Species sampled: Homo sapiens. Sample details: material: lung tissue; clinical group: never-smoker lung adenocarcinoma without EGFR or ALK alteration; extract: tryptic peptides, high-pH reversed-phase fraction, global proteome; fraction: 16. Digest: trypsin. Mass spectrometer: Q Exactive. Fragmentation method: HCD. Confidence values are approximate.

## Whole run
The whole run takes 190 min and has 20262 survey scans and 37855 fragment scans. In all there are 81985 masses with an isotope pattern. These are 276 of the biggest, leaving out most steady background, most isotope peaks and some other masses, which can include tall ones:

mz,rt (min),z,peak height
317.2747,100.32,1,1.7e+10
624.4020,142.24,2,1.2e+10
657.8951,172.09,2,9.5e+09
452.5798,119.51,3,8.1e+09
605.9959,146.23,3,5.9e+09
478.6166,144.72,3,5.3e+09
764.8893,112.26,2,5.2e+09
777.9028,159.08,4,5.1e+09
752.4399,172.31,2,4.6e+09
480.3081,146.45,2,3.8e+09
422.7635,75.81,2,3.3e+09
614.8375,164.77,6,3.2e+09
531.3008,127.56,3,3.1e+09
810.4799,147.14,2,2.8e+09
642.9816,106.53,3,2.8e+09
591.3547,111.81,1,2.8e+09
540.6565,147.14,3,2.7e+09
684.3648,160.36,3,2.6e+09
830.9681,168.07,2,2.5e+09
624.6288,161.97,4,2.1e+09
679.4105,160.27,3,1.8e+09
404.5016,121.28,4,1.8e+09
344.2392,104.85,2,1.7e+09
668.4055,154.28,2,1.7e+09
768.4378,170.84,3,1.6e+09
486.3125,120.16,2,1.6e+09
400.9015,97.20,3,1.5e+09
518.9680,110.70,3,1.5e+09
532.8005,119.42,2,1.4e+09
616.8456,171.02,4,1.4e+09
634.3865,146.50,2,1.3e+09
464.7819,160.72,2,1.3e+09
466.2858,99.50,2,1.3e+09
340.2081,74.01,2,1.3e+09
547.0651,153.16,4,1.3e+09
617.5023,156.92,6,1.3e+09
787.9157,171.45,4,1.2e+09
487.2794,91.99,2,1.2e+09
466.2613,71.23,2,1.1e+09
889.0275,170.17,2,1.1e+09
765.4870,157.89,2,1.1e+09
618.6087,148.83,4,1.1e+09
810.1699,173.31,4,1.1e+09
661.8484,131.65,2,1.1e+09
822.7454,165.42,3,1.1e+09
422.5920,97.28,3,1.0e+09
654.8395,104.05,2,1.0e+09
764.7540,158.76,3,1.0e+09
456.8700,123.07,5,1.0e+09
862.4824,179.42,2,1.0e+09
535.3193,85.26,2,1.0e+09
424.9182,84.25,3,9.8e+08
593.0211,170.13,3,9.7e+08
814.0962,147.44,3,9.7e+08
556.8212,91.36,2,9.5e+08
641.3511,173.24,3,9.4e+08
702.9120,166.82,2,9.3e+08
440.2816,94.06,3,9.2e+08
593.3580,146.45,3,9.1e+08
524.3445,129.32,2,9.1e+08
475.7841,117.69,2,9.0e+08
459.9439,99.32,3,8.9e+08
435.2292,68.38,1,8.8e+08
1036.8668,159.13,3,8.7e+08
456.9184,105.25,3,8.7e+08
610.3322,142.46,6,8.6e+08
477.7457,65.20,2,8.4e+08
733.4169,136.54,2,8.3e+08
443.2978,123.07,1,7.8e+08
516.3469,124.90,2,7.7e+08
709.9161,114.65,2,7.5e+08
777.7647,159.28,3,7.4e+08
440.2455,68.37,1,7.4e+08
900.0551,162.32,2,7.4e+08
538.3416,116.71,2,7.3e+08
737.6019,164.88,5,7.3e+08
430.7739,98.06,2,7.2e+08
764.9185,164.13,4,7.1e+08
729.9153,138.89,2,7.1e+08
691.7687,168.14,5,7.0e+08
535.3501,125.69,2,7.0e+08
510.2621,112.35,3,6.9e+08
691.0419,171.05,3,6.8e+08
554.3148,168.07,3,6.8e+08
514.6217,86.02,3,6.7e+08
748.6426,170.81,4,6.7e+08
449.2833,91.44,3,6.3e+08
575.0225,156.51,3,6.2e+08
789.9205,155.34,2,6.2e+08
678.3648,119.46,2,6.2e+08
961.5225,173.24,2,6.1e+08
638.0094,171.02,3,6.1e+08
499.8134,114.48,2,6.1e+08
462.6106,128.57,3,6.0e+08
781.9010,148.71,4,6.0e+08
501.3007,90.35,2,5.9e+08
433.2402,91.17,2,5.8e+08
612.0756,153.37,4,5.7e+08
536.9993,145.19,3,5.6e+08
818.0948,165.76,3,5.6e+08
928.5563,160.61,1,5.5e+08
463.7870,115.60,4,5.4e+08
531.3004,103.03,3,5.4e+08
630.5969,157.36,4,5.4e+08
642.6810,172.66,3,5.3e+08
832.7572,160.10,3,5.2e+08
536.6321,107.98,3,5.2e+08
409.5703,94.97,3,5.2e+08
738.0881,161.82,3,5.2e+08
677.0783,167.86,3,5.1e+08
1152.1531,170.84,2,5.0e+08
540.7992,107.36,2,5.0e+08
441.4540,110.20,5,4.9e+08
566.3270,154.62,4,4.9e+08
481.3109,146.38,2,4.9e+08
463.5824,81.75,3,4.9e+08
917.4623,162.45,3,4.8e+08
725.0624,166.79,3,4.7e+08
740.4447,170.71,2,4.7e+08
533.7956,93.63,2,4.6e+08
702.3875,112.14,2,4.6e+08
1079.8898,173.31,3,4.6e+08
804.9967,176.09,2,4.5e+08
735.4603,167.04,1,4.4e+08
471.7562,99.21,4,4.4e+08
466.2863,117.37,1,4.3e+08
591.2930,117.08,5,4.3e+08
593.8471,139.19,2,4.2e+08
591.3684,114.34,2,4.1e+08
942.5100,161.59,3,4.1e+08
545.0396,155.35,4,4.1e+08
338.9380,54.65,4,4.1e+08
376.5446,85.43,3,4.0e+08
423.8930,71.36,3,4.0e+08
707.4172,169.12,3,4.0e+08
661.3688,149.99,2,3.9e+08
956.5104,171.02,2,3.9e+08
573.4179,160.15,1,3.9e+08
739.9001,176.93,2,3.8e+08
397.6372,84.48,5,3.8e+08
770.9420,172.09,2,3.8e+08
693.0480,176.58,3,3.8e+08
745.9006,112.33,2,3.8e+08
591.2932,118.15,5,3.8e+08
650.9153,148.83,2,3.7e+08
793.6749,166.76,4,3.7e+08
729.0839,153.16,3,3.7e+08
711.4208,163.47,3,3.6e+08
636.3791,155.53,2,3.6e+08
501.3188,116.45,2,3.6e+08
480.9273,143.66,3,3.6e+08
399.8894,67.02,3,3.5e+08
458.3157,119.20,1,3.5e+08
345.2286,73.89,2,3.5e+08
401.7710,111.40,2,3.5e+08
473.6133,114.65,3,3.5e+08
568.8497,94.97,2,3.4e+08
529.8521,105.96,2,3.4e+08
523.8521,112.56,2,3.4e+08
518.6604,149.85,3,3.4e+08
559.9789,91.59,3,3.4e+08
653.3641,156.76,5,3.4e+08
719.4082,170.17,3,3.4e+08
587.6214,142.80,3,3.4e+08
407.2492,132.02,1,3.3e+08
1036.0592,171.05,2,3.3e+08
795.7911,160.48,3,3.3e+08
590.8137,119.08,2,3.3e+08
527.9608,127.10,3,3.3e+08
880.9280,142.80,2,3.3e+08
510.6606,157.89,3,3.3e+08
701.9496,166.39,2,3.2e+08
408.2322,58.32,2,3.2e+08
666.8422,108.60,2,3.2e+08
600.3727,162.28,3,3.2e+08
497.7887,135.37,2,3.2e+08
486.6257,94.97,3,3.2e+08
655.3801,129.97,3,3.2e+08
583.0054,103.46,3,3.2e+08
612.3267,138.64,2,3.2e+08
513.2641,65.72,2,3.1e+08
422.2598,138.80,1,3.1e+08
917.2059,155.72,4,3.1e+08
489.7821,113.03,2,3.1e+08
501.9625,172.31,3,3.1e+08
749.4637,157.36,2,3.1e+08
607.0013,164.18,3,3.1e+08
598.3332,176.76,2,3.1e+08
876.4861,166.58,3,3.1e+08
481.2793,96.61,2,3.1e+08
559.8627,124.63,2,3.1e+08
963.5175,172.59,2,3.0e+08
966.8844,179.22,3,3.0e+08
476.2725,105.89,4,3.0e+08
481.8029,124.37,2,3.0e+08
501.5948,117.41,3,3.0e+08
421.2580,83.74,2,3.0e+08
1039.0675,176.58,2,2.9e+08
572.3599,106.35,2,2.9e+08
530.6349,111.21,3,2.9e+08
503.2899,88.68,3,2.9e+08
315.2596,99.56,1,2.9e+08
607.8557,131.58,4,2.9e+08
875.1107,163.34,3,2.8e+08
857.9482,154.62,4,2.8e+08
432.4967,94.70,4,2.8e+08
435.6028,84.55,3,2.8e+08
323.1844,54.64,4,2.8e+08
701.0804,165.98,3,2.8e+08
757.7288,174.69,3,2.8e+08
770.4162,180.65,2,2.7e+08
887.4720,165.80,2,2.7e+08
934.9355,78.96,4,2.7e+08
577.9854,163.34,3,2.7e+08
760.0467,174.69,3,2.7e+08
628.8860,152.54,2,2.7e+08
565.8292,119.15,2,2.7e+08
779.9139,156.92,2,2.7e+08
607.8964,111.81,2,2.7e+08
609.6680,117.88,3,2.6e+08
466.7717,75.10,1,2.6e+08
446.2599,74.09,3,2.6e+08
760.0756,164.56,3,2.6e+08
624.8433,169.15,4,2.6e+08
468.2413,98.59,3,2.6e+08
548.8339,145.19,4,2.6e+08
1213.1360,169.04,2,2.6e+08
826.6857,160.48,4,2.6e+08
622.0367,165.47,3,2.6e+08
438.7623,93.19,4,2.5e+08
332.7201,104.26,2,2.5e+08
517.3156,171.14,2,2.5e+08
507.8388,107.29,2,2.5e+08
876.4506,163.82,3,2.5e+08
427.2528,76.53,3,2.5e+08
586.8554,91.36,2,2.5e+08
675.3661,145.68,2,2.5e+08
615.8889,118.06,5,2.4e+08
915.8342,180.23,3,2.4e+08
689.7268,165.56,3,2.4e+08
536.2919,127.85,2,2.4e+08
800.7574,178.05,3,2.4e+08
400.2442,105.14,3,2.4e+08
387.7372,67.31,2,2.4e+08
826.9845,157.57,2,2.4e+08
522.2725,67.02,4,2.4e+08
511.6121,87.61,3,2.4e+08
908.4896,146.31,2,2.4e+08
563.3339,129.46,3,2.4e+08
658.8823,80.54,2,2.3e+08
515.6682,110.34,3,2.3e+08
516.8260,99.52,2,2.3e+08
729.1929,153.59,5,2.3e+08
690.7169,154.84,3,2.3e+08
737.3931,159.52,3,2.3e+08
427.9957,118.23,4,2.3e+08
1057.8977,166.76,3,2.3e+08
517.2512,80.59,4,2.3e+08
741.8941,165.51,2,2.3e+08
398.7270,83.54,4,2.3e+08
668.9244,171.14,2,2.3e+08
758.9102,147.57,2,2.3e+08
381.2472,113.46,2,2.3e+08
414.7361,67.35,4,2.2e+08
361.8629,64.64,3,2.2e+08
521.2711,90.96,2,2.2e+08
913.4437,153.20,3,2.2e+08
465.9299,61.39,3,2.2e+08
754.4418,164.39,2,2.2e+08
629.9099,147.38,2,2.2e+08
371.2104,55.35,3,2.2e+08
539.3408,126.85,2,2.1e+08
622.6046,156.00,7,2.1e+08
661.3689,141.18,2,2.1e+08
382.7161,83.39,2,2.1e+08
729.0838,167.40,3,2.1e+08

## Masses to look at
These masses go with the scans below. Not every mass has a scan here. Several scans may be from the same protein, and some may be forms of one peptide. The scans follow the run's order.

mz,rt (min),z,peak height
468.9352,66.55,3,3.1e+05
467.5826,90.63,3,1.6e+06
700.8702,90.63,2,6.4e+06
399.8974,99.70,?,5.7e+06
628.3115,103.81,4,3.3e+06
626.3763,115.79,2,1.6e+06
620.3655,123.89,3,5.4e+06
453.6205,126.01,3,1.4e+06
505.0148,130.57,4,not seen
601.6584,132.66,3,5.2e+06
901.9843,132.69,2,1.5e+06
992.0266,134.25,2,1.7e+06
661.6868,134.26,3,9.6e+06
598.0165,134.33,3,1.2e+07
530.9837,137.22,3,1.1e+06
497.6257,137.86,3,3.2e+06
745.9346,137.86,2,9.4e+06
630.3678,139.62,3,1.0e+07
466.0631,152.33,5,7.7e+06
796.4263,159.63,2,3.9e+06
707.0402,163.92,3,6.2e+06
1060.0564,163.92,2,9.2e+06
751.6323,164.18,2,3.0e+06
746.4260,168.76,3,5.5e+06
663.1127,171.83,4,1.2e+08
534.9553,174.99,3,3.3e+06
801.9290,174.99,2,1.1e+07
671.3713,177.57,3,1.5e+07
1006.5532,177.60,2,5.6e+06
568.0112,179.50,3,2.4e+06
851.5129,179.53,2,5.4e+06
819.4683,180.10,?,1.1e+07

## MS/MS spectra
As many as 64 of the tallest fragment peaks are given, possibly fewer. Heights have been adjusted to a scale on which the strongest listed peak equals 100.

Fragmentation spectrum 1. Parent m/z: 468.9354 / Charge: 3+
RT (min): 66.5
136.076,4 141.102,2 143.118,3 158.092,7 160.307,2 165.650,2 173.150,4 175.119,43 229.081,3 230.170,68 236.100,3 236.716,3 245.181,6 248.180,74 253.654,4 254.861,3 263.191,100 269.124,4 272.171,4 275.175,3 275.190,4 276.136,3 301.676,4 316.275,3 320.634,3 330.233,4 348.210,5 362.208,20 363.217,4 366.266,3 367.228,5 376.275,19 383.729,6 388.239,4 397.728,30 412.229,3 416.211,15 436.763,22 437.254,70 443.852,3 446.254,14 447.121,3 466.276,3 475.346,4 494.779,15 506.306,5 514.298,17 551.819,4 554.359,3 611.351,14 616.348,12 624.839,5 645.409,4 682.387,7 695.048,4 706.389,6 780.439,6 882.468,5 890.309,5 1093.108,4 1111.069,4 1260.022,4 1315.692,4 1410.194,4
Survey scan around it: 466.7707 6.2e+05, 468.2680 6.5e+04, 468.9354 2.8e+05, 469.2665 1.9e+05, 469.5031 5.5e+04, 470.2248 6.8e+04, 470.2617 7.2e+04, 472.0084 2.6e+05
Assigned peaks:
y1 +R	175.119
y4 +PLE	514.298
y5 +P	611.351
y6 +A	682.387
y8 +AE	882.468
b1 +(+229.16)-H	367.228
b4++ +RAE	362.208
b5++ +A	397.728
b6++ +P	446.254
b7++ +P	494.779
y1-NH3	158.092
b2-NH3	506.306
b2-NH3++	253.654
b4-NH3	706.389
cleaved tag	230.170
Plausible peptides:
1. (+229.16)-HRAEAPPLER 99%

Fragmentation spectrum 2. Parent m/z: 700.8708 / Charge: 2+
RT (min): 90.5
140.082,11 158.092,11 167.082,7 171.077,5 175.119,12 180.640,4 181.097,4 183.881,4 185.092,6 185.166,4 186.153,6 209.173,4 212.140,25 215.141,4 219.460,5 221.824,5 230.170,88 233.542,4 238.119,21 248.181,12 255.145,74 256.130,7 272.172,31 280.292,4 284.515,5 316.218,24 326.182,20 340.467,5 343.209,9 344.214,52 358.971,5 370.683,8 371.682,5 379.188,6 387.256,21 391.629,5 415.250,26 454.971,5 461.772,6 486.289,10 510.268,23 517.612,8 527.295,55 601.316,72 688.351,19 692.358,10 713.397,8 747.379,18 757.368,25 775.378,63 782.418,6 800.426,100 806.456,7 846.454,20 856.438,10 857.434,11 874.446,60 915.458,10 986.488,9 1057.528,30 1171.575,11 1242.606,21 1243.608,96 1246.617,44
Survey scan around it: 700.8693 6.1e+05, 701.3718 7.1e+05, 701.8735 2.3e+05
Assigned peaks:
y1 +R	175.119
y2 +P	272.172
y3 +A	343.209
y5 +PS	527.295
y7 +SV	713.397
y8 +S	800.426
y9 +D	915.458
y10 +A	986.488
y11 +A	1057.528
b1 +(+229.16)-N	344.214
b2 +A	415.250
b3 +A	486.289
b4 +D	601.316
b5 +S	688.351
b6 +S	775.378
b7 +V	874.446
y1-NH3	158.092
y2-NH3	255.145
y3-NH3	326.182
y5-NH3	510.268
y8-H2O	782.418
b6-H2O	757.368
b7-H2O	856.438
a1	316.218
a2	387.256
a6	747.379
a7	846.454
p-NH3++	692.358
internal PS-H2O	167.082
internal PS	185.092
internal PSA-H2O	238.119
internal PSA	256.130
cleaved tag	230.170
Plausible peptides:
1. (+229.16)-NAADSSVPSAPR 99%

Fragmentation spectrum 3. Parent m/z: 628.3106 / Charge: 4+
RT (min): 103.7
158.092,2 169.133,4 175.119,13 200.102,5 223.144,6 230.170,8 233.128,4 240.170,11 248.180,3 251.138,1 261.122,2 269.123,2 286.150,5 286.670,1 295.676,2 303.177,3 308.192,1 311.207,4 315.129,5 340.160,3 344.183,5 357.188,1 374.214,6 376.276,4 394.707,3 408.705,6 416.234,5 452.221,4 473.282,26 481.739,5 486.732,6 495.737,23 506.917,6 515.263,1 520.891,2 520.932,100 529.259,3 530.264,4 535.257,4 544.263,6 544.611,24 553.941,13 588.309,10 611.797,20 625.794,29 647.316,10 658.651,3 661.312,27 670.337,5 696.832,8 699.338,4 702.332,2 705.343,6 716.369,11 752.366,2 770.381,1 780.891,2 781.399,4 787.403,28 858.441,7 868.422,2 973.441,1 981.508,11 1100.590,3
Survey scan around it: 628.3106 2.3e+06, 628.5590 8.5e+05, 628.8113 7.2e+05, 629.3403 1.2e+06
Assigned peaks:
y1 +R	175.119
y2 +Q	303.177
y3 +A	374.214
y4 +V	473.282
y5 +D	588.309
y6 +Q	716.369
y7 +A	787.403
y8 +A	858.441
b2 +(+229.16)-AD	416.234
b3++ +R	286.670
b4++ +D	344.183
b5++ +E	408.705
b6++ +S	452.221
b7++ +S	495.737
b8++ +P	544.263
b9++ +Y	625.794
b10++ +A	661.312
b11++ +A	696.832
y1-NH3	158.092
y2-NH3	286.150
y3-NH3	357.188
y6-NH3	699.338
y7-NH3	770.381
y14-NH3++	752.366
b4-NH3	670.337
b7-NH3	973.441
b7-H2O++	486.732
b8-H2O++	535.257
internal AQ	200.102
internal PY-CO	233.128
internal PY	261.122
internal AQD	315.129
cleaved tag	230.170
Plausible peptides:
1. (+229.16)-ADRDESSPYAAM(+15.99)LAAQDVAQR 99%

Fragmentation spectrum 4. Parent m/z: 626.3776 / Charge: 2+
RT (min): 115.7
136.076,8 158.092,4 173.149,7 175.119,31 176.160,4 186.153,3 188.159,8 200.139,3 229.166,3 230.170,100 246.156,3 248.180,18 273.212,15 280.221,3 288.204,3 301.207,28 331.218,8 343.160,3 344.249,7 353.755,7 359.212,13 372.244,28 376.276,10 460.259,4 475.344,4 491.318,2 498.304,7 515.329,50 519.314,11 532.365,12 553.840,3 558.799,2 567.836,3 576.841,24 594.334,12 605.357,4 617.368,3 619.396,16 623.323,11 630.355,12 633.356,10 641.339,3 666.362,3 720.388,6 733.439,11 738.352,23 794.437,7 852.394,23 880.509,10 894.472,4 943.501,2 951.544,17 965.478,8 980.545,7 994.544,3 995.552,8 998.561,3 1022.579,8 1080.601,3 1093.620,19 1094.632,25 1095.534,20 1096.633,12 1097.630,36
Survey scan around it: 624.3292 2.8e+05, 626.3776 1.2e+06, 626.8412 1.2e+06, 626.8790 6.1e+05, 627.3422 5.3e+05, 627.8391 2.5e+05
Assigned peaks:
y2 +K(+229.16)V	475.344
y3 +G	532.365
y4 +S	619.396
y5 +N	733.439
y6 +F	880.509
y7 +A	951.544
b1 +(+229.16)-A	301.207
b2 +A	372.244
b3 +F	519.314
b4 +N	633.356
b5 +S	720.388
b7++ +GK(+229.16)	567.836
a1	273.212
a2	344.249
a3	491.318
a4	605.357
p-H2O++	617.368
cleaved tag	230.170
Plausible peptides:
1. (+229.16)-AAFNSGK(+229.16)V 99%

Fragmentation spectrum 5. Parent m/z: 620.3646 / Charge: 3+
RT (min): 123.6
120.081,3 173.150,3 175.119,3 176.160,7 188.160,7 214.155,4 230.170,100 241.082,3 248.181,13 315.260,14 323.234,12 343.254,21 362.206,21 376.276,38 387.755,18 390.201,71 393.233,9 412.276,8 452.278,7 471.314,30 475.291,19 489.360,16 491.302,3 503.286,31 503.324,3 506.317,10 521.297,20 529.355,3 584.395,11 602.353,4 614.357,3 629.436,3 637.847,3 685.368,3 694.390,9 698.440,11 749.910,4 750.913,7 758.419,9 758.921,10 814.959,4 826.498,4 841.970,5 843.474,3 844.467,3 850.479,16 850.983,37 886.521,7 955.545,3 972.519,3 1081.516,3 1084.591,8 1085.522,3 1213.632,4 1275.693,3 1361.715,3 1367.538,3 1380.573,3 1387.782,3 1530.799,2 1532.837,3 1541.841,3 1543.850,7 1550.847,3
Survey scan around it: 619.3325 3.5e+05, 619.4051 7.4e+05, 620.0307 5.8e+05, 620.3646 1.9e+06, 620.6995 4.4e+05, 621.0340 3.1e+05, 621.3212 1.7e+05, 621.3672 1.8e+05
Assigned peaks:
y1 +K(+229.16)	376.276
y2 +L	489.360
y3++ +R	323.234
y4++ +E	387.755
y5++ +E	452.278
y8++ +NQE	637.847
y9 +I	1387.782
y9++	694.390
y10++ +Q	758.419
b1 +(+229.16)-I	343.254
b2 +Q	471.314
b3 +I	584.395
b4 +N	698.440
b5 +Q	826.498
b6 +E	955.545
b7 +E	1084.591
b8 +E	1213.632
b9++ +R	685.368
y5-NH3	886.521
y10-NH3++	749.910
a1	315.260
p-NH3+++	614.357
cleaved tag	230.170
y10++ iso1	758.921
Plausible peptides:
1. (+229.16)-IQINQEEERLK(+229.16) with an M+1 precursor 99%

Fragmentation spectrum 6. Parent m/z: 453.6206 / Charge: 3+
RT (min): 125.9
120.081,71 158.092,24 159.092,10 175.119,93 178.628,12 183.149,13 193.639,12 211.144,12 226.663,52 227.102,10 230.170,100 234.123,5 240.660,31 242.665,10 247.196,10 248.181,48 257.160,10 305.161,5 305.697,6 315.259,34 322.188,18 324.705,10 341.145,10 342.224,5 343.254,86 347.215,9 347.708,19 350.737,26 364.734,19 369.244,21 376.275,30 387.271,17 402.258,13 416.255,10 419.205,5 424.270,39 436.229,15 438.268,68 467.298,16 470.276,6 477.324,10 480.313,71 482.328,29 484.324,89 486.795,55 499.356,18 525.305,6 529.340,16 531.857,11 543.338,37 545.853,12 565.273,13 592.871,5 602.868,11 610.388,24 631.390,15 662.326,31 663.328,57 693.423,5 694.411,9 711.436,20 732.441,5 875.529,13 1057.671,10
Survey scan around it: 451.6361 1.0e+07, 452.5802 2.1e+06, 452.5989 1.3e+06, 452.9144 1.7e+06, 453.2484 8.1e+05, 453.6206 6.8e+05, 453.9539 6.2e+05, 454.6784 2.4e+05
Assigned peaks:
y1 +R	175.119
y3 +LV	387.271
y4 +P	484.324
y4++	242.665
y5 +F	631.390
y6 +T	732.441
b1++ +(+229.16)-R	193.639
b2 +L	499.356
b4++ +QT	364.734
b5 +F	875.529
b5++	438.268
b6++ +P	486.795
b7++ +L	543.338
b8++ +V	592.871
y1-NH3	158.092
y2-NH3	257.160
y4-NH3	467.298
b2-NH3	482.328
b3-NH3	610.388
b3-NH3++	305.697
b4-NH3	711.436
internal PL-CO	183.149
internal PL	211.144
F immonium	120.081
cleaved tag	230.170
Plausible peptides:
1. (+229.16)-RLQTFPLVR 99%
Looks chimeric with: (+229.16)-LHVDPENFR (3+, m/z 452.58): y2 322.188, y3 436.229, b2 480.313, y4 565.273, y5 662.326, b4 694.411

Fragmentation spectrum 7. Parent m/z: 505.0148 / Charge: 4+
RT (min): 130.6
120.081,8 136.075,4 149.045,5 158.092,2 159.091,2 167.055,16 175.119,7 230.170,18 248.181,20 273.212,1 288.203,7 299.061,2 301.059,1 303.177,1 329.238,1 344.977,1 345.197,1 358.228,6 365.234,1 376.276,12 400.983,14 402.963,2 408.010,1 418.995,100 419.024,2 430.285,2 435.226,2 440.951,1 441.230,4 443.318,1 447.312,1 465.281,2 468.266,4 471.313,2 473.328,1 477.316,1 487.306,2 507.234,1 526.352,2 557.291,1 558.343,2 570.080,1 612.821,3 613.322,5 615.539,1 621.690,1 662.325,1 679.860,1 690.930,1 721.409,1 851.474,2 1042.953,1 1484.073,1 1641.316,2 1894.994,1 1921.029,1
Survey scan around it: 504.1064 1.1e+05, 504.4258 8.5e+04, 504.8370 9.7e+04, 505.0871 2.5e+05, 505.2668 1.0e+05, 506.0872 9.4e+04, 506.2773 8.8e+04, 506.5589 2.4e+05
Assigned peaks: none made
Plausible peptides: no reliable match

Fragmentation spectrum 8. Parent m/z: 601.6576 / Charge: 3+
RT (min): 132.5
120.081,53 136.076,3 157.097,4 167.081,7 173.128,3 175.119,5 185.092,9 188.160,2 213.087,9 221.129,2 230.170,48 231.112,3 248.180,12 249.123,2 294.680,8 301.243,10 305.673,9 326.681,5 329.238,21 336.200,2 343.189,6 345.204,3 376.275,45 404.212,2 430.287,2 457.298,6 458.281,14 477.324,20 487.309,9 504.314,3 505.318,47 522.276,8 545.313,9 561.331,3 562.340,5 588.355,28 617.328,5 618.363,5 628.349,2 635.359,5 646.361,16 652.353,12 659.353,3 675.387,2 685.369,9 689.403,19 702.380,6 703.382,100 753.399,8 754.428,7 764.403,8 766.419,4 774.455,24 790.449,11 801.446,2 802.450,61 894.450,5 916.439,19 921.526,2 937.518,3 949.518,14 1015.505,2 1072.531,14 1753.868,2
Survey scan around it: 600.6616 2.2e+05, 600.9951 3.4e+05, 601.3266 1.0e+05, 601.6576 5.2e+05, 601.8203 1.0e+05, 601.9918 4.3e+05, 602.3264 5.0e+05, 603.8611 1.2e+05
Assigned peaks:
y1 +K(+229.16)	376.275
y2 +E	505.318
y3 +M(+15.99)	652.353
y3++	326.681
y4 +T	753.399
b1 +(+229.16)-V	329.238
b2 +E	458.281
b3 +S	545.313
b4 +T	646.361
b5 +G	703.382
b6 +V	802.450
b7 +F	949.518
y2-H2O	487.309
y3-CH4SO	588.355
y3-CH4SO++	294.680
y4-CH4SO	689.403
y5-CH4SO	790.449
y6-CH4SO	937.518
b4-H2O	628.349
b5-H2O	685.369
a1	301.243
a2	430.287
a4	618.363
a5	675.387
a6	774.455
a7	921.526
internal GV	157.097
internal FT-CO	221.129
internal FT-H2O	231.112
internal FT	249.123
F immonium	120.081
cleaved tag	230.170
Plausible peptides:
1. (+229.16)-VESTGVFTTM(+15.99)EK(+229.16) 99%

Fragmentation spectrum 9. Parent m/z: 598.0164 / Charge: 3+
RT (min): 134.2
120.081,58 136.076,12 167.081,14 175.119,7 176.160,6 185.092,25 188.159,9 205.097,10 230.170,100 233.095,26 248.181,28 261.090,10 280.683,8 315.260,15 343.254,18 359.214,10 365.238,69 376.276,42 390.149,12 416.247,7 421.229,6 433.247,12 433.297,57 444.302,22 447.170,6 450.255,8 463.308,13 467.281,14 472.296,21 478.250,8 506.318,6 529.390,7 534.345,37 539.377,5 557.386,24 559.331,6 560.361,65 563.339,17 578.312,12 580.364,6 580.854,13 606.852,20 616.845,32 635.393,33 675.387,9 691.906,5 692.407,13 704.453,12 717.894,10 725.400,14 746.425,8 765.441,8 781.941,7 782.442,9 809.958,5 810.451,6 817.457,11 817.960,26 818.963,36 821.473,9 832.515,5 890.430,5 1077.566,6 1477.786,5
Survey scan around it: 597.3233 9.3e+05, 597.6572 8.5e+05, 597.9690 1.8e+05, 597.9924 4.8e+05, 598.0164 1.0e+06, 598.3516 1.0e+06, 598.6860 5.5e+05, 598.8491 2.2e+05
Assigned peaks:
y1 +K(+229.16)	376.276
y2 +S	463.308
y3 +P	560.361
y3++	280.683
y4 +D	675.387
y5++ +R	416.247
y9+++	450.255
y10++ +T	725.400
b1 +(+229.16)-I	343.254
b2 +T	444.302
b3 +I	557.386
b4 +F	704.453
b5 +Q	832.515
b7++ +ER	559.331
b8++ +D	616.845
b3-H2O	539.377
a1	315.260
a3	529.390
F immonium	120.081
cleaved tag	230.170
Plausible peptides:
1. (+229.16)-ITIFQERDPSK(+229.16) 99%

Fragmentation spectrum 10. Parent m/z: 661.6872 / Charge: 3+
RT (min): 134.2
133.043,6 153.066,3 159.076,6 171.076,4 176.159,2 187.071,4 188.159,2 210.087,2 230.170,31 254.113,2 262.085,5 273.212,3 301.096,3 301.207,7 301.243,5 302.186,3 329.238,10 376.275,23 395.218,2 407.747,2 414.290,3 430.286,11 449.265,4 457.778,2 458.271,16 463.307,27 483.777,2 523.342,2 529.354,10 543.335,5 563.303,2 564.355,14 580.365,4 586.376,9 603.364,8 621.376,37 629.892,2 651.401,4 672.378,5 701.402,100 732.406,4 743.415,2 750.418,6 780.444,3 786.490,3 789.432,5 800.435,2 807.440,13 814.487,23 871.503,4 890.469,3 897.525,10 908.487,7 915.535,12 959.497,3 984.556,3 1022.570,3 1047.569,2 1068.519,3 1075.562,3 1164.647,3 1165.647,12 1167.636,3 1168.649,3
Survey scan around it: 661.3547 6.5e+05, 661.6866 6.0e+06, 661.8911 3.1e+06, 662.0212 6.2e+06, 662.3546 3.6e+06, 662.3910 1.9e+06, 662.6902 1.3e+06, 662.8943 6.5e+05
Assigned peaks:
y1 +K(+229.16)	376.275
y2 +S	463.307
y3 +T	564.355
y4 +G	621.376
y5 +E	750.418
y6 +G	807.440
y7 +T	908.487
y8 +C(+57.02)	1068.519
b1 +(+229.16)-V	329.238
b2 +T	430.286
b3 +V	529.354
b4 +G	586.376
b5 +D	701.402
b6 +I	814.487
b7 +T	915.535
b8 +C(+57.02)	1075.562
y4-H2O	603.364
y4-H2O++	302.186
y5-H2O	732.406
y6-H2O	789.432
y6-H2O++	395.218
y7-H2O	890.469
b7-H2O	897.525
a1	301.243
a6	786.490
a8	1047.569
internal TG	159.076
internal GE	187.071
internal TC(+57.02)	262.085
C(cam) immonium	133.043
cleaved tag	230.170
Plausible peptides:
1. (+229.16)-VTVGDITC(+57.02)TGEGTSK(+229.16) 99%
Looks chimeric with: (+229.16)-ALEEAGFK(+229.16) (2+, m/z 661.89): b2 414.290, y2 523.342, b3 543.335, y3 580.365, y4 651.401, b4 672.378, b5 743.415, y5 780.444, b6 800.435, y7 1022.570

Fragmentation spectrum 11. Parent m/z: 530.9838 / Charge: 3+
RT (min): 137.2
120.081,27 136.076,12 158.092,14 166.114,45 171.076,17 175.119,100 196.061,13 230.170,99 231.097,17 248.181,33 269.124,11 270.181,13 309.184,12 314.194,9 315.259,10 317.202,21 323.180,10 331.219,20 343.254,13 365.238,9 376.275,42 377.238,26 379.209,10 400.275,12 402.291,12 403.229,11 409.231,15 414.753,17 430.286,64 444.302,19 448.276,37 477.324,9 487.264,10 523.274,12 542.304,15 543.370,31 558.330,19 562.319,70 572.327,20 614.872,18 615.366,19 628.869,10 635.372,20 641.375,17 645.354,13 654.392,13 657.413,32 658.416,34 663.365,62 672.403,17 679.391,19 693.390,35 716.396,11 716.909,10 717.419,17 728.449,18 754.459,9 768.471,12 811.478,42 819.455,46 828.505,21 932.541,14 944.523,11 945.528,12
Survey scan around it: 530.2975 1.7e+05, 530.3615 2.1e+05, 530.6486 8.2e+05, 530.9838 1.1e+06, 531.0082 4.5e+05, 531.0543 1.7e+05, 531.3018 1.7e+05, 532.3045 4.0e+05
Assigned peaks:
y1 +R	175.119
y2 +R	331.219
y2++	166.114
y7	828.505
y7++	414.753
b1 +(+229.16)-F	377.238
b2 +A	448.276
b3 +N	562.319
b4 +T	663.365
b6 +VG	819.455
b7 +L	932.541
y1-NH3	158.092
y2-NH3	314.194
y4-NH3	542.304
y5-NH3	641.375
y6-NH3	754.459
y7-NH3	811.478
b4-H2O	645.354
a4	635.372
internal VGL	270.181
F immonium	120.081
cleaved tag	230.170
Plausible peptides:
1. (+229.16)-FANTVGLVVERR with an M+1 precursor 99%

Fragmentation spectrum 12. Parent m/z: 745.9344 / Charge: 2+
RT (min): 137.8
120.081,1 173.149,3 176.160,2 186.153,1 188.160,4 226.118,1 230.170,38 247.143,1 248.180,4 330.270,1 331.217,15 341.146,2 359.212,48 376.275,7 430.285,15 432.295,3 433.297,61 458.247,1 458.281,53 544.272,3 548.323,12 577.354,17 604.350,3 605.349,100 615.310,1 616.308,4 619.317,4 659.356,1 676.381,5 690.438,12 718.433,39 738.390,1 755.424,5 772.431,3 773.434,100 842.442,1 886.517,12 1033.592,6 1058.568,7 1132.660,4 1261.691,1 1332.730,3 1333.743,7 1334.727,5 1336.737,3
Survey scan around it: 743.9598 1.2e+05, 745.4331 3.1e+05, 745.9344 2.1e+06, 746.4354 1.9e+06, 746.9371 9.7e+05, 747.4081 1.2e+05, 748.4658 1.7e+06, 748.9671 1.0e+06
Assigned peaks:
y1 +K(+229.16)	376.275
y2 +G	433.297
y3 +D	548.323
y4 +Q	676.381
y5 +P	773.434
y6 +I	886.517
y7 +F	1033.592
y8 +V	1132.660
b1 +(+229.16)-E	359.212
b2 +V	458.281
b3 +F	605.349
b4 +I	718.433
b7 +PQD	1058.568
y4-NH3	659.356
y5-H2O	755.424
a1	331.217
a2	430.285
a3	577.354
a4	690.438
internal PQ	226.118
internal VF	247.143
internal PQD	341.146
F immonium	120.081
cleaved tag	230.170
Plausible peptides:
1. (+229.16)-EVFIPQDGK(+229.16) 99%

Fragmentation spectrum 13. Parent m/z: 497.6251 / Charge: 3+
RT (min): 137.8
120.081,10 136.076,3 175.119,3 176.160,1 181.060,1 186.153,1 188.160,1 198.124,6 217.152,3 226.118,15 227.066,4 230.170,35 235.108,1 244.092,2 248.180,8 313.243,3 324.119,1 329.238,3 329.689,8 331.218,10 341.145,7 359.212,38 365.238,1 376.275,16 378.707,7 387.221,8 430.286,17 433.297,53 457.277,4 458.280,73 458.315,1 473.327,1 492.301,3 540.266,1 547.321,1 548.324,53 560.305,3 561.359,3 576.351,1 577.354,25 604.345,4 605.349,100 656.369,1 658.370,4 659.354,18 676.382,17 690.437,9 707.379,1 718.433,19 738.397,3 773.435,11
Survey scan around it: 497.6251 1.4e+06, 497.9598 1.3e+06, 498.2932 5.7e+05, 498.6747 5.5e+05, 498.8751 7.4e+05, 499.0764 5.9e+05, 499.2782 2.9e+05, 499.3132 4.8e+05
The same neutral mass as scan 12, at another charge and at about the same time. Shared peaks include that scan's b2, b3, b4, y1, y2, y3, y4 and y5.
Assigned peaks:
y1 +K(+229.16)	376.275
y2 +G	433.297
y2++	217.152
y3 +D	548.324
y4 +Q	676.382
y5 +P	773.435
y5++	387.221
b1 +(+229.16)-E	359.212
b2 +V	458.280
b3 +F	605.349
b4 +I	718.433
y4-H2O	658.370
y4-NH3	659.354
y4-H2O++	329.689
y5-NH3++	378.707
a1	331.218
a2	430.286
a3	577.354
a4	690.437
internal PQ-CO	198.124
internal PQ	226.118
internal QD	244.092
internal PQD	341.145
internal VFIP	457.277
F immonium	120.081
cleaved tag	230.170
Plausible peptides:
1. (+229.16)-EVFIPQDGK(+229.16) 99%

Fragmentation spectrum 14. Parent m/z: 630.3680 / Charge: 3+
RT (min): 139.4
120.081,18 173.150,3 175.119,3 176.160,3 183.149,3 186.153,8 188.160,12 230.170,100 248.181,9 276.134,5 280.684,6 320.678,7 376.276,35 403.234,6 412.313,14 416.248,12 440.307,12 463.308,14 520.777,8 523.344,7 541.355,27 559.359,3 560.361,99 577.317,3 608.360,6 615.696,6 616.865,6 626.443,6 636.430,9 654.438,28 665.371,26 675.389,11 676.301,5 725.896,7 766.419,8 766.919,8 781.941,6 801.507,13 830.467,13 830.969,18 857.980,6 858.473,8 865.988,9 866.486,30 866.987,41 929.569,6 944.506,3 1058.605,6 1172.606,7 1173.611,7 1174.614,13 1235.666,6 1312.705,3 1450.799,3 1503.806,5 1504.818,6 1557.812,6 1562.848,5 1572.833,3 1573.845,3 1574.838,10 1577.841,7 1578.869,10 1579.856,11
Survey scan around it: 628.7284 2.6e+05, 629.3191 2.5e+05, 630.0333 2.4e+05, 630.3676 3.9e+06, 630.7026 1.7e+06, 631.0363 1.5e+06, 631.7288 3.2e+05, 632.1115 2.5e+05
Against scan 9, the neutral mass is about 97.05 Da heavier. Recurring here: scan 9's y1, y2, y3, y3++, y4 and y5++. Moved by the same mass: that scan's b1 to 440.307 (b2 here), b2 to 541.355 (b3 here), b3 to 654.438 (b4 here), b4 to 801.507 (b5 here), b5 to 929.569 (b6 here).
Assigned peaks:
y1 +K(+229.16)	376.276
y2 +S	463.308
y3 +P	560.361
y3++	280.684
y4 +D	675.389
y5++ +R	416.248
y8 +FQE	1235.666
y11++ +ITI	781.941
b2 +(+229.16)-PI	440.307
b3 +T	541.355
b4 +I	654.438
b5 +F	801.507
b6 +Q	929.569
b7 +E	1058.605
b9++ +RD	665.371
b3-H2O	523.344
b4-H2O	636.430
b9-NH3	1312.705
a2	412.313
a4	626.443
internal FQ	276.134
F immonium	120.081
cleaved tag	230.170
Plausible peptides:
1. (+229.16)-PITIFQERDPSK(+229.16) 99%

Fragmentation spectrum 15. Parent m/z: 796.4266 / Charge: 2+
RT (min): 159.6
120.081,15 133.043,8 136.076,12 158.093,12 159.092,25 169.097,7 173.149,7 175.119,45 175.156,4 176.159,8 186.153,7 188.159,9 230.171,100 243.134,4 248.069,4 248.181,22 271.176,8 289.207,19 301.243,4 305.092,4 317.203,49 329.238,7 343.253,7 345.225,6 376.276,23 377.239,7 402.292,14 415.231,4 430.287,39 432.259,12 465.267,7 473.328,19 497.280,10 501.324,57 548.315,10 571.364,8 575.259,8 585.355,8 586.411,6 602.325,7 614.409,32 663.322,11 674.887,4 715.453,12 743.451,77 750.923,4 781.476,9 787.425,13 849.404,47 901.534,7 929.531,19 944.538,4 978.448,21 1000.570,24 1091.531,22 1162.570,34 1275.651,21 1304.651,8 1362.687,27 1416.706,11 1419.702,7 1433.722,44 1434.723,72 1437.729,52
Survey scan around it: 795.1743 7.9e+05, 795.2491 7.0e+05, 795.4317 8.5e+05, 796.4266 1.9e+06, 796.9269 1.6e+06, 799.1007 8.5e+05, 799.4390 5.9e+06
Assigned peaks:
y1 +R	175.119
y3 +GI	345.225
y4 +S	432.259
y6 +AC(+57.02)	663.322
y7 +W	849.404
y8 +E	978.448
y9 +L	1091.531
y10 +A	1162.570
y11 +L	1275.651
b1 +(+229.16)-S	317.203
b2 +L	430.287
b3 +A	501.324
b4 +L	614.409
b5 +E	743.451
b6 +W	929.531
b7 +A	1000.570
b10 +C(+57.02)SG	1304.651
y1-NH3	158.093
y2-NH3	271.176
y4-NH3	415.231
y5-NH3	575.259
a1	289.207
a2	402.292
a3	473.328
a4	586.411
a5	715.453
a6	901.534
p-H2O++	787.425
internal LE	243.134
internal C(+57.02)S	248.069
internal C(+57.02)SG	305.092
C(cam) immonium	133.043
W immonium	159.092
cleaved tag	230.171
Plausible peptides:
1. (+229.16)-SLALEWAC(+57.02)SGIR 99%

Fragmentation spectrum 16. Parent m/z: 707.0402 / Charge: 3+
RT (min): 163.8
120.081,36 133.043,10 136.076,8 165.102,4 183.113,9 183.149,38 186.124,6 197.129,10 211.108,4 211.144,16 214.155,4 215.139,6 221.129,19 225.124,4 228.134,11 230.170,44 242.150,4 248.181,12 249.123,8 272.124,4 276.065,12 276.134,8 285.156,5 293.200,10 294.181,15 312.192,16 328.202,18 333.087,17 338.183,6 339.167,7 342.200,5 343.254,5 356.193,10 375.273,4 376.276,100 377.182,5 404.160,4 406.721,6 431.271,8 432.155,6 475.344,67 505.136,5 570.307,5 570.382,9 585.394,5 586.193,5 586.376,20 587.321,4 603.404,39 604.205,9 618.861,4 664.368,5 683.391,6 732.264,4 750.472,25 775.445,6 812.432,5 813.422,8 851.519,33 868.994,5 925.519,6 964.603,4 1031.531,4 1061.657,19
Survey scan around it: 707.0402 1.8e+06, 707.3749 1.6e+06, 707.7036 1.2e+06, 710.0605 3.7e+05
Assigned peaks:
y1 +K(+229.16)	376.276
y2 +V	475.344
y3 +Q	603.404
y4 +F	750.472
y5 +T	851.519
y6 +I	964.603
y7 +P	1061.657
b3 +GDC(+57.02)	333.087
b5 +DG	505.136
b6 +V	604.205
b7 +Q	732.264
y3-H2O	585.394
y3-NH3	586.376
b6-H2O	586.193
internal PI-CO	183.149
internal VP	197.129
internal PI	211.144
internal QI-CO	214.155
internal IT	215.139
internal TF-CO	221.129
internal VQ	228.134
internal QI	242.150
internal TF	249.123
internal DGV	272.124
internal DC(+57.02)	276.065
internal FQ	276.134
internal GVQ	285.156
internal PIT-H2O	294.181
internal PIT	312.192
internal QIN	356.193
internal TFQ	377.182
internal C(+57.02)DGV	432.155
internal PITFQ	587.321
F immonium	120.081
C(cam) immonium	133.043
cleaved tag	230.170
Plausible peptides:
1. GDC(+57.02)DGVQINVPITFQVK(+229.16) 99%

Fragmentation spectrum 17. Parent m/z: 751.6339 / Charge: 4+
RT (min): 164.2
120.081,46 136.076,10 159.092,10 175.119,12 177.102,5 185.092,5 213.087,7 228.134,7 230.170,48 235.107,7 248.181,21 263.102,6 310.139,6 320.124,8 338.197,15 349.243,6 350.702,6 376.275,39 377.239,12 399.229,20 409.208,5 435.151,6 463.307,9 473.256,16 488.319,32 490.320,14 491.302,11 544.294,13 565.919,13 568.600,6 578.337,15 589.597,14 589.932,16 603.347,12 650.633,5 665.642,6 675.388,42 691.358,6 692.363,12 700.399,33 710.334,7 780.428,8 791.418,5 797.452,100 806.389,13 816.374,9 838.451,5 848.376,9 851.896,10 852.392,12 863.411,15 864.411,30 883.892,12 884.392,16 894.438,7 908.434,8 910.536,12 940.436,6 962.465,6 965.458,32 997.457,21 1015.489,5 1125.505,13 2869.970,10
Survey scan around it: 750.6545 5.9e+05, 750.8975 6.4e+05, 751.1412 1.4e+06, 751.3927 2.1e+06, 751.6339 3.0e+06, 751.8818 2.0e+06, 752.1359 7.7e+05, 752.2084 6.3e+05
Assigned peaks:
y1 +R	175.119
y4 +VLT	488.319
y5 +D	603.347
y6 +P	700.399
y6++	350.702
y7 +P	797.452
y7++	399.229
y8 +L	910.536
b1 +(+229.16)-F	377.239
b3 +WE	692.363
b5 +GD	864.411
b9++	710.334
b11++ +M(+15.99)E	848.376
b11+++	565.919
b12++ +A	883.892
b12+++	589.597
b13++ +L	940.436
b14++ +N	997.457
y7-NH3	780.428
a1	349.243
internal PD-CO	185.092
internal PD	213.087
internal LN	228.134
internal DF-CO	235.107
internal DF	263.102
internal PPD	310.139
internal GDF	320.124
internal PPDV	409.208
F immonium	120.081
W immonium	159.092
cleaved tag	230.170
b12+++ iso1	589.932
b12++ iso1	884.392
Plausible peptides:
1. (+229.16)-FWEGDFHRDM(+15.99)EALNVLPPDVLTR with an M+1 precursor 99%

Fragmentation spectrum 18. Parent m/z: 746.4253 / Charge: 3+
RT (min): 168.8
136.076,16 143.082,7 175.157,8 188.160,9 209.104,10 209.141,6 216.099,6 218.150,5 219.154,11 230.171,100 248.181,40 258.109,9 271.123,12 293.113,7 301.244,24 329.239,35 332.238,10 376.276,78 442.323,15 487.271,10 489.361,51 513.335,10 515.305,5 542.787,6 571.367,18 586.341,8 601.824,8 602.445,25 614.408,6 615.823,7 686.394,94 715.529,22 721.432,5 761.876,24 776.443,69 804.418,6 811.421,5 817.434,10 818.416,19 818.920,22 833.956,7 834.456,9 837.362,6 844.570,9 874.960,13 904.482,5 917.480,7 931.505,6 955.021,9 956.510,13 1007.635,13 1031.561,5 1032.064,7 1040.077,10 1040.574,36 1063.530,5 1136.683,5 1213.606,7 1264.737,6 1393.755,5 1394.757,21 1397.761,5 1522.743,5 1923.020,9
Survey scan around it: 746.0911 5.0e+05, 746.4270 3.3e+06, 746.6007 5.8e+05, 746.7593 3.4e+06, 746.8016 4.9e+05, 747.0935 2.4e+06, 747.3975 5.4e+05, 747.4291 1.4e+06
Assigned peaks:
y1 +K(+229.16)	376.276
y2 +I	489.361
y3 +I	602.445
y4 +L	715.529
y5 +E	844.570
y6 +Y	1007.635
y7 +E	1136.683
y8 +Q	1264.737
y10++ +MR	776.443
y11++ +D	833.956
y13++ +LE	955.021
b1 +(+229.16)-V	329.239
b2 +L	442.323
b3 +E	571.367
b4 +D	686.394
b5 +M	817.434
b6++ +R	487.271
b8++ +QE	615.823
b10 +YE	1522.743
b10++	761.876
b11++ +L	818.416
b12++ +I	874.960
b13++ +I	931.505
b6-NH3	956.510
b7-NH3++	542.787
b8-NH3	1213.606
a1	301.244
internal QE	258.109
internal EY	293.113
Y immonium	136.076
cleaved tag	230.171
b11++ iso1	818.920
y11++ iso1	834.456
Plausible peptides:
1. (+229.16)-VLEDMRQEYELIIK(+229.16) 99%

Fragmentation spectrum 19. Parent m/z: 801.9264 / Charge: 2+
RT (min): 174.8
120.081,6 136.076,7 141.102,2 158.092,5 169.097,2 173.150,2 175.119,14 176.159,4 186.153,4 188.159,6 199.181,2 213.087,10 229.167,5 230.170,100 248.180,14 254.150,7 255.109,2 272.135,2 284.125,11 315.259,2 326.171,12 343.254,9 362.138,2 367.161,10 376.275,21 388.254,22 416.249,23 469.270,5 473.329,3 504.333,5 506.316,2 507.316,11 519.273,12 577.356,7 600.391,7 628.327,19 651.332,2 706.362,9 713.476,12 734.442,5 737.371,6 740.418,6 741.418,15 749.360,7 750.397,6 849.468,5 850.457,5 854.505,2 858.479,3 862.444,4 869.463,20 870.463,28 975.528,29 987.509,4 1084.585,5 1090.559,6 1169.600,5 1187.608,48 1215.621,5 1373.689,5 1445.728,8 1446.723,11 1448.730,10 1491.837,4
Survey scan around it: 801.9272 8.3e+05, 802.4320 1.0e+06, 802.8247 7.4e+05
Assigned peaks:
y1 +R	175.119
y4 +MVN	519.273
y6 +TE	749.360
y7 +L	862.444
y8 +L	975.528
y9 +D	1090.559
y10 +P	1187.608
b1 +(+229.16)-W	416.249
b3 +PD	628.327
b4 +L	741.418
b7 +LTE	1084.585
b8 +M	1215.621
y1-NH3	158.092
y2-NH3	272.135
y10-H2O	1169.600
a1	388.254
internal PDL	326.171
internal TEM	362.138
cleaved tag	230.170
Plausible peptides:
1. (+229.16)-WPDLLTEMVNR 99%

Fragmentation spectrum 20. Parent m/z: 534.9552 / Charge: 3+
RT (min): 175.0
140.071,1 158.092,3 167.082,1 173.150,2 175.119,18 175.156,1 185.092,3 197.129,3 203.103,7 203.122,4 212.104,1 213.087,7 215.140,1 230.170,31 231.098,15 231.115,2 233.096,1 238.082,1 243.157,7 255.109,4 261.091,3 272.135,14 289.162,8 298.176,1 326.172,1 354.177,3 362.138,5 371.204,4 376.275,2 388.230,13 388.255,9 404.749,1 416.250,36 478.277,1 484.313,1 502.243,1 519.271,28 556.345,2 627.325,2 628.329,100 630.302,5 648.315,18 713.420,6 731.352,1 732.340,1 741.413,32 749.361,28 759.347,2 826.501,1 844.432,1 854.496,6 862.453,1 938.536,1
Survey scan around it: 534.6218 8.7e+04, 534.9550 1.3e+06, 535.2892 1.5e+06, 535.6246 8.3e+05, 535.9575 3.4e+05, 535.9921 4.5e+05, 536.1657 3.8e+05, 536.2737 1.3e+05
Same neutral mass as scan 19, in a different charge state and at about the same time. Shared peaks include scan 19's b1, b3, b4, y1, y4, y6 and y7.
Assigned peaks:
y1 +R	175.119
y2 +N	289.162
y3 +V	388.230
y4 +M	519.271
y5 +E	648.315
y6 +T	749.361
y7 +L	862.453
b1 +(+229.16)-W	416.250
b3 +PD	628.329
b4 +L	741.413
b5 +L	854.496
y1-NH3	158.092
y2-NH3	272.135
y3-NH3	371.204
y4-NH3	502.243
y5-H2O	630.302
y6-H2O	731.352
y6-NH3	732.340
y7-H2O	844.432
a1	388.255
a4	713.420
a5	826.501
internal PD-CO	185.092
internal LT-H2O	197.129
internal TE-CO	203.103
internal MV-CO	203.122
internal PD	213.087
internal LT	215.140
internal TE	231.098
internal MV	231.115
internal EM-CO	233.096
internal EM	261.091
internal PDL	326.172
internal TEM	362.138
cleaved tag	230.170
Plausible peptides:
1. (+229.16)-WPDLLTEMVNR 99%

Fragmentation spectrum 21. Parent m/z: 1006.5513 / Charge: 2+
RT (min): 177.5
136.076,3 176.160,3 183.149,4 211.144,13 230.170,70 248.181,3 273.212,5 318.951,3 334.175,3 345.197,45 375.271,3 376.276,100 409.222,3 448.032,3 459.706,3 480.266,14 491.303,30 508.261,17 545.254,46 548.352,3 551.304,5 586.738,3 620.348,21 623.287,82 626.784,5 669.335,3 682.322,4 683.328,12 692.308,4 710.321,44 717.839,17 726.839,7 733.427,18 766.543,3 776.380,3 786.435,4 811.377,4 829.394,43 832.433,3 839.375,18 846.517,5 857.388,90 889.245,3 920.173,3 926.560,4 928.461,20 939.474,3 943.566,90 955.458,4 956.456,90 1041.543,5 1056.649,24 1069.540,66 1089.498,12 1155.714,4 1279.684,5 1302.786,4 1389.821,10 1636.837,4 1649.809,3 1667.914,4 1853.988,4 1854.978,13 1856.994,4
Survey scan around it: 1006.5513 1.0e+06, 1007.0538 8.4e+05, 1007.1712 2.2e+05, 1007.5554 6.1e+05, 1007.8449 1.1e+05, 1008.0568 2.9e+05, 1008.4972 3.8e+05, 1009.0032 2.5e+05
Assigned peaks:
y1 +K(+229.16)	376.276
y2 +D	491.303
y3 +E	620.348
y4 +L	733.427
y5 +L	846.517
y6 +P	943.566
y7 +L	1056.649
y8 +V	1155.714
y9 +F	1302.786
y10 +S	1389.821
y12 +YD	1667.914
b1 +(+229.16)-D	345.197
b2 +Y	508.261
b3 +D	623.287
b4 +S	710.321
b5 +F	857.388
b6 +V	956.456
b7 +L	1069.540
b9 +PL	1279.684
b12 +LED	1636.837
b4-H2O	692.308
b5-H2O	839.375
a2	480.266
a4	682.322
a5	829.394
a6	928.461
a7	1041.543
internal LP-CO	183.149
internal LP	211.144
internal SFV	334.175
Y immonium	136.076
cleaved tag	230.170
Plausible peptides:
1. (+229.16)-DYDSFVLPLLEDK(+229.16) 99%

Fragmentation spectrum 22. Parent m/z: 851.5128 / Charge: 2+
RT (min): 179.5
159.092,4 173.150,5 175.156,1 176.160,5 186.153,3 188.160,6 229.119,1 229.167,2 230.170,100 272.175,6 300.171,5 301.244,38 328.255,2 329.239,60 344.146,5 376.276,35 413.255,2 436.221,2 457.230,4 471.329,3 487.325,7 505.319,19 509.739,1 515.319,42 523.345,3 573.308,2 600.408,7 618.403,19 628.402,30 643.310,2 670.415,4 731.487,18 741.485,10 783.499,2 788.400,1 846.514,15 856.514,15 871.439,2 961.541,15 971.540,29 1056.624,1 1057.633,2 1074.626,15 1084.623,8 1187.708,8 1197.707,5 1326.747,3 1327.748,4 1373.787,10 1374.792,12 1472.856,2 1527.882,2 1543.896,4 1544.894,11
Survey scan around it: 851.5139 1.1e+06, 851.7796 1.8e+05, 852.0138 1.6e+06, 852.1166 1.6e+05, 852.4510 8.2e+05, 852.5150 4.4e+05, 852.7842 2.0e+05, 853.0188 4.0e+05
Assigned peaks:
y1 +K(+229.16)	376.276
y2 +E	505.319
y3 +L	618.403
y4 +I	731.487
y5 +D	846.514
y6 +D	961.541
y7 +I	1074.626
y8 +L	1187.708
y9 +W	1373.787
b1 +(+229.16)-V	329.239
b2 +W	515.319
b3 +L	628.402
b4 +I	741.485
b5 +D	856.514
b6 +D	971.540
b7 +I	1084.623
b8 +L	1197.707
b9 +E	1326.747
y7-H2O	1056.624
a1	301.244
a2	487.325
a3	600.408
internal ID	229.119
internal WL-CO	272.175
internal WL	300.171
internal IDD	344.146
internal WLI	413.255
internal LIDD	457.230
W immonium	159.092
cleaved tag	230.170
b9 iso1	1327.748
y9 iso1	1374.792
Plausible peptides:
1. (+229.16)-VWLIDDILEK(+229.16) 99%

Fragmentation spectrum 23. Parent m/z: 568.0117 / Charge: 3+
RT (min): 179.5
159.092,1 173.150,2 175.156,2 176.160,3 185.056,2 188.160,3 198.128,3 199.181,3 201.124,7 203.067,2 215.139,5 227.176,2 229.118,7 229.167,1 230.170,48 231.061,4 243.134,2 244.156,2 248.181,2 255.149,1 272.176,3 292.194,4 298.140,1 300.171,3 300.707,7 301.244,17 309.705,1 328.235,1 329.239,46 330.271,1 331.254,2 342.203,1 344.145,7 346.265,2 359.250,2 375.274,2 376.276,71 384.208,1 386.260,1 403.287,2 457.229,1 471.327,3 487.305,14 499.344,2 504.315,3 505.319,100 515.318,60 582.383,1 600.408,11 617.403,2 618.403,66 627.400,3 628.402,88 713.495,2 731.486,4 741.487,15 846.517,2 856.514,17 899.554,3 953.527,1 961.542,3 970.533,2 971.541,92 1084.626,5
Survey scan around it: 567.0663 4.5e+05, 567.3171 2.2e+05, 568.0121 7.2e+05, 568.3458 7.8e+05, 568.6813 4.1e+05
Same neutral mass as scan 22, in a different charge state and at about the same time. The peaks in common include that scan's b6, b7, y1, y2, y3, y4, y5 and y6.
Assigned peaks:
y1 +K(+229.16)	376.276
y2 +E	505.319
y3 +L	618.403
y3++	309.705
y4 +I	731.486
y5 +D	846.517
y6 +D	961.542
b1 +(+229.16)-V	329.239
b2 +W	515.318
b3 +L	628.402
b4 +I	741.487
b5 +D	856.514
b6 +D	971.541
b7 +I	1084.626
y1-NH3	359.250
y2-H2O	487.305
y2-H2O++	244.156
b6-H2O	953.527
a1	301.244
a3	600.408
a4	713.495
internal LI-CO	199.181
internal ID-CO	201.124
internal DD-CO	203.067
internal LE-CO	215.139
internal LI	227.176
internal ID	229.118
internal DD	231.061
internal LE	243.134
internal WL-CO	272.176
internal WL	300.171
internal LID	342.203
internal IDD	344.145
internal LIDD	457.229
W immonium	159.092
cleaved tag	230.170
Plausible peptides:
1. (+229.16)-VWLIDDILEK(+229.16) 99%

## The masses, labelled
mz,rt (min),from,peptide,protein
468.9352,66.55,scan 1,(+229.16)-HRAEAPPLER,PRKRA
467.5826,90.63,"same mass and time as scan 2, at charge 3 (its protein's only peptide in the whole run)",(+229.16)-NAADSSVPSAPR,SPINT2 (rests on one peptide)
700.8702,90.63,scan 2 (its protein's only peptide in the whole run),(+229.16)-NAADSSVPSAPR,SPINT2 (rests on one peptide)
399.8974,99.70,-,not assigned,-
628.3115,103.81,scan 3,(+229.16)-ADRDESSPYAAM(+15.99)LAAQDVAQR,RPS14
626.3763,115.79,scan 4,(+229.16)-AAFNSGK(+229.16)V,GAPDH
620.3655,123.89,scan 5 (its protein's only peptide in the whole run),(+229.16)-IQINQEEERLK(+229.16) with an M+1 precursor,RBM34 (rests on one peptide)
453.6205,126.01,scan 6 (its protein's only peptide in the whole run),(+229.16)-RLQTFPLVR,DNAL4 (rests on one peptide)
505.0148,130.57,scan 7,not assigned,-
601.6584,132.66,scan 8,(+229.16)-VESTGVFTTM(+15.99)EK(+229.16),GAPDH
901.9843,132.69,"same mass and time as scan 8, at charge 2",(+229.16)-VESTGVFTTM(+15.99)EK(+229.16),GAPDH
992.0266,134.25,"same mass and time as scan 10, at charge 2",(+229.16)-VTVGDITC(+57.02)TGEGTSK(+229.16),PRKRA
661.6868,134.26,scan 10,(+229.16)-VTVGDITC(+57.02)TGEGTSK(+229.16),PRKRA
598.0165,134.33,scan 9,(+229.16)-ITIFQERDPSK(+229.16),GAPDH
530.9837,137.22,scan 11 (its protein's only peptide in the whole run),(+229.16)-FANTVGLVVERR with an M+1 precursor,HAAO (rests on one peptide)
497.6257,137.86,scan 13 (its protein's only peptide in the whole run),(+229.16)-EVFIPQDGK(+229.16),CARS1 (rests on one peptide)
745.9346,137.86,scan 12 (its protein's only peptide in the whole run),(+229.16)-EVFIPQDGK(+229.16),CARS1 (rests on one peptide)
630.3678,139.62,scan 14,(+229.16)-PITIFQERDPSK(+229.16),GAPDH
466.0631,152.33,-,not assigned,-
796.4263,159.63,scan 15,(+229.16)-SLALEWAC(+57.02)SGIR,PECR
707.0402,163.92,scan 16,GDC(+57.02)DGVQINVPITFQVK(+229.16),ITGB2
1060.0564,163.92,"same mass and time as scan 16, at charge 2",GDC(+57.02)DGVQINVPITFQVK(+229.16),ITGB2
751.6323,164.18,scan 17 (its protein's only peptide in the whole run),(+229.16)-FWEGDFHRDM(+15.99)EALNVLPPDVLTR with an M+1 precursor,CARS1 (rests on one peptide)
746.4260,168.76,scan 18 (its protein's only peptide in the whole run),(+229.16)-VLEDMRQEYELIIK(+229.16),"KRT23 (or a close relative), a contaminant (rests on one peptide)"
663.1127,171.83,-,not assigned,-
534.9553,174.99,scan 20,(+229.16)-WPDLLTEMVNR,CSE1L
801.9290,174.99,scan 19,(+229.16)-WPDLLTEMVNR,CSE1L
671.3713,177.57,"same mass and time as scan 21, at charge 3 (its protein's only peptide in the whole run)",(+229.16)-DYDSFVLPLLEDK(+229.16),TWF1 (rests on one peptide)
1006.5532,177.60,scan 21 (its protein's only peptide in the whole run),(+229.16)-DYDSFVLPLLEDK(+229.16),TWF1 (rests on one peptide)
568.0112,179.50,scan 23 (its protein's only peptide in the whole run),(+229.16)-VWLIDDILEK(+229.16),PUS1 (rests on one peptide)
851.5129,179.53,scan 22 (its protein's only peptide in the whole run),(+229.16)-VWLIDDILEK(+229.16),PUS1 (rests on one peptide)
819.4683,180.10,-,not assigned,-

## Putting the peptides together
- Scans 1 and 10: 2 peptides of Interferon-inducible double-stranded RNA-dependent protein kinase activator A (PRKRA, O75569). These scans cover residues 6-15 and 70-84 of its 313 residues.
- Scans 4, 8, 9 and 14: 4 peptides of Glyceraldehyde-3-phosphate dehydrogenase (GAPDH, P04406). These scans cover residues 21-28, 73-84 and 96-107 of its 335 residues.
- Scans 12, 13 and 17: 2 peptides of Cysteine--tRNA ligase, cytoplasmic (CARS1, P49589). These scans cover residues 40-48 and 218-240 of its 748 residues.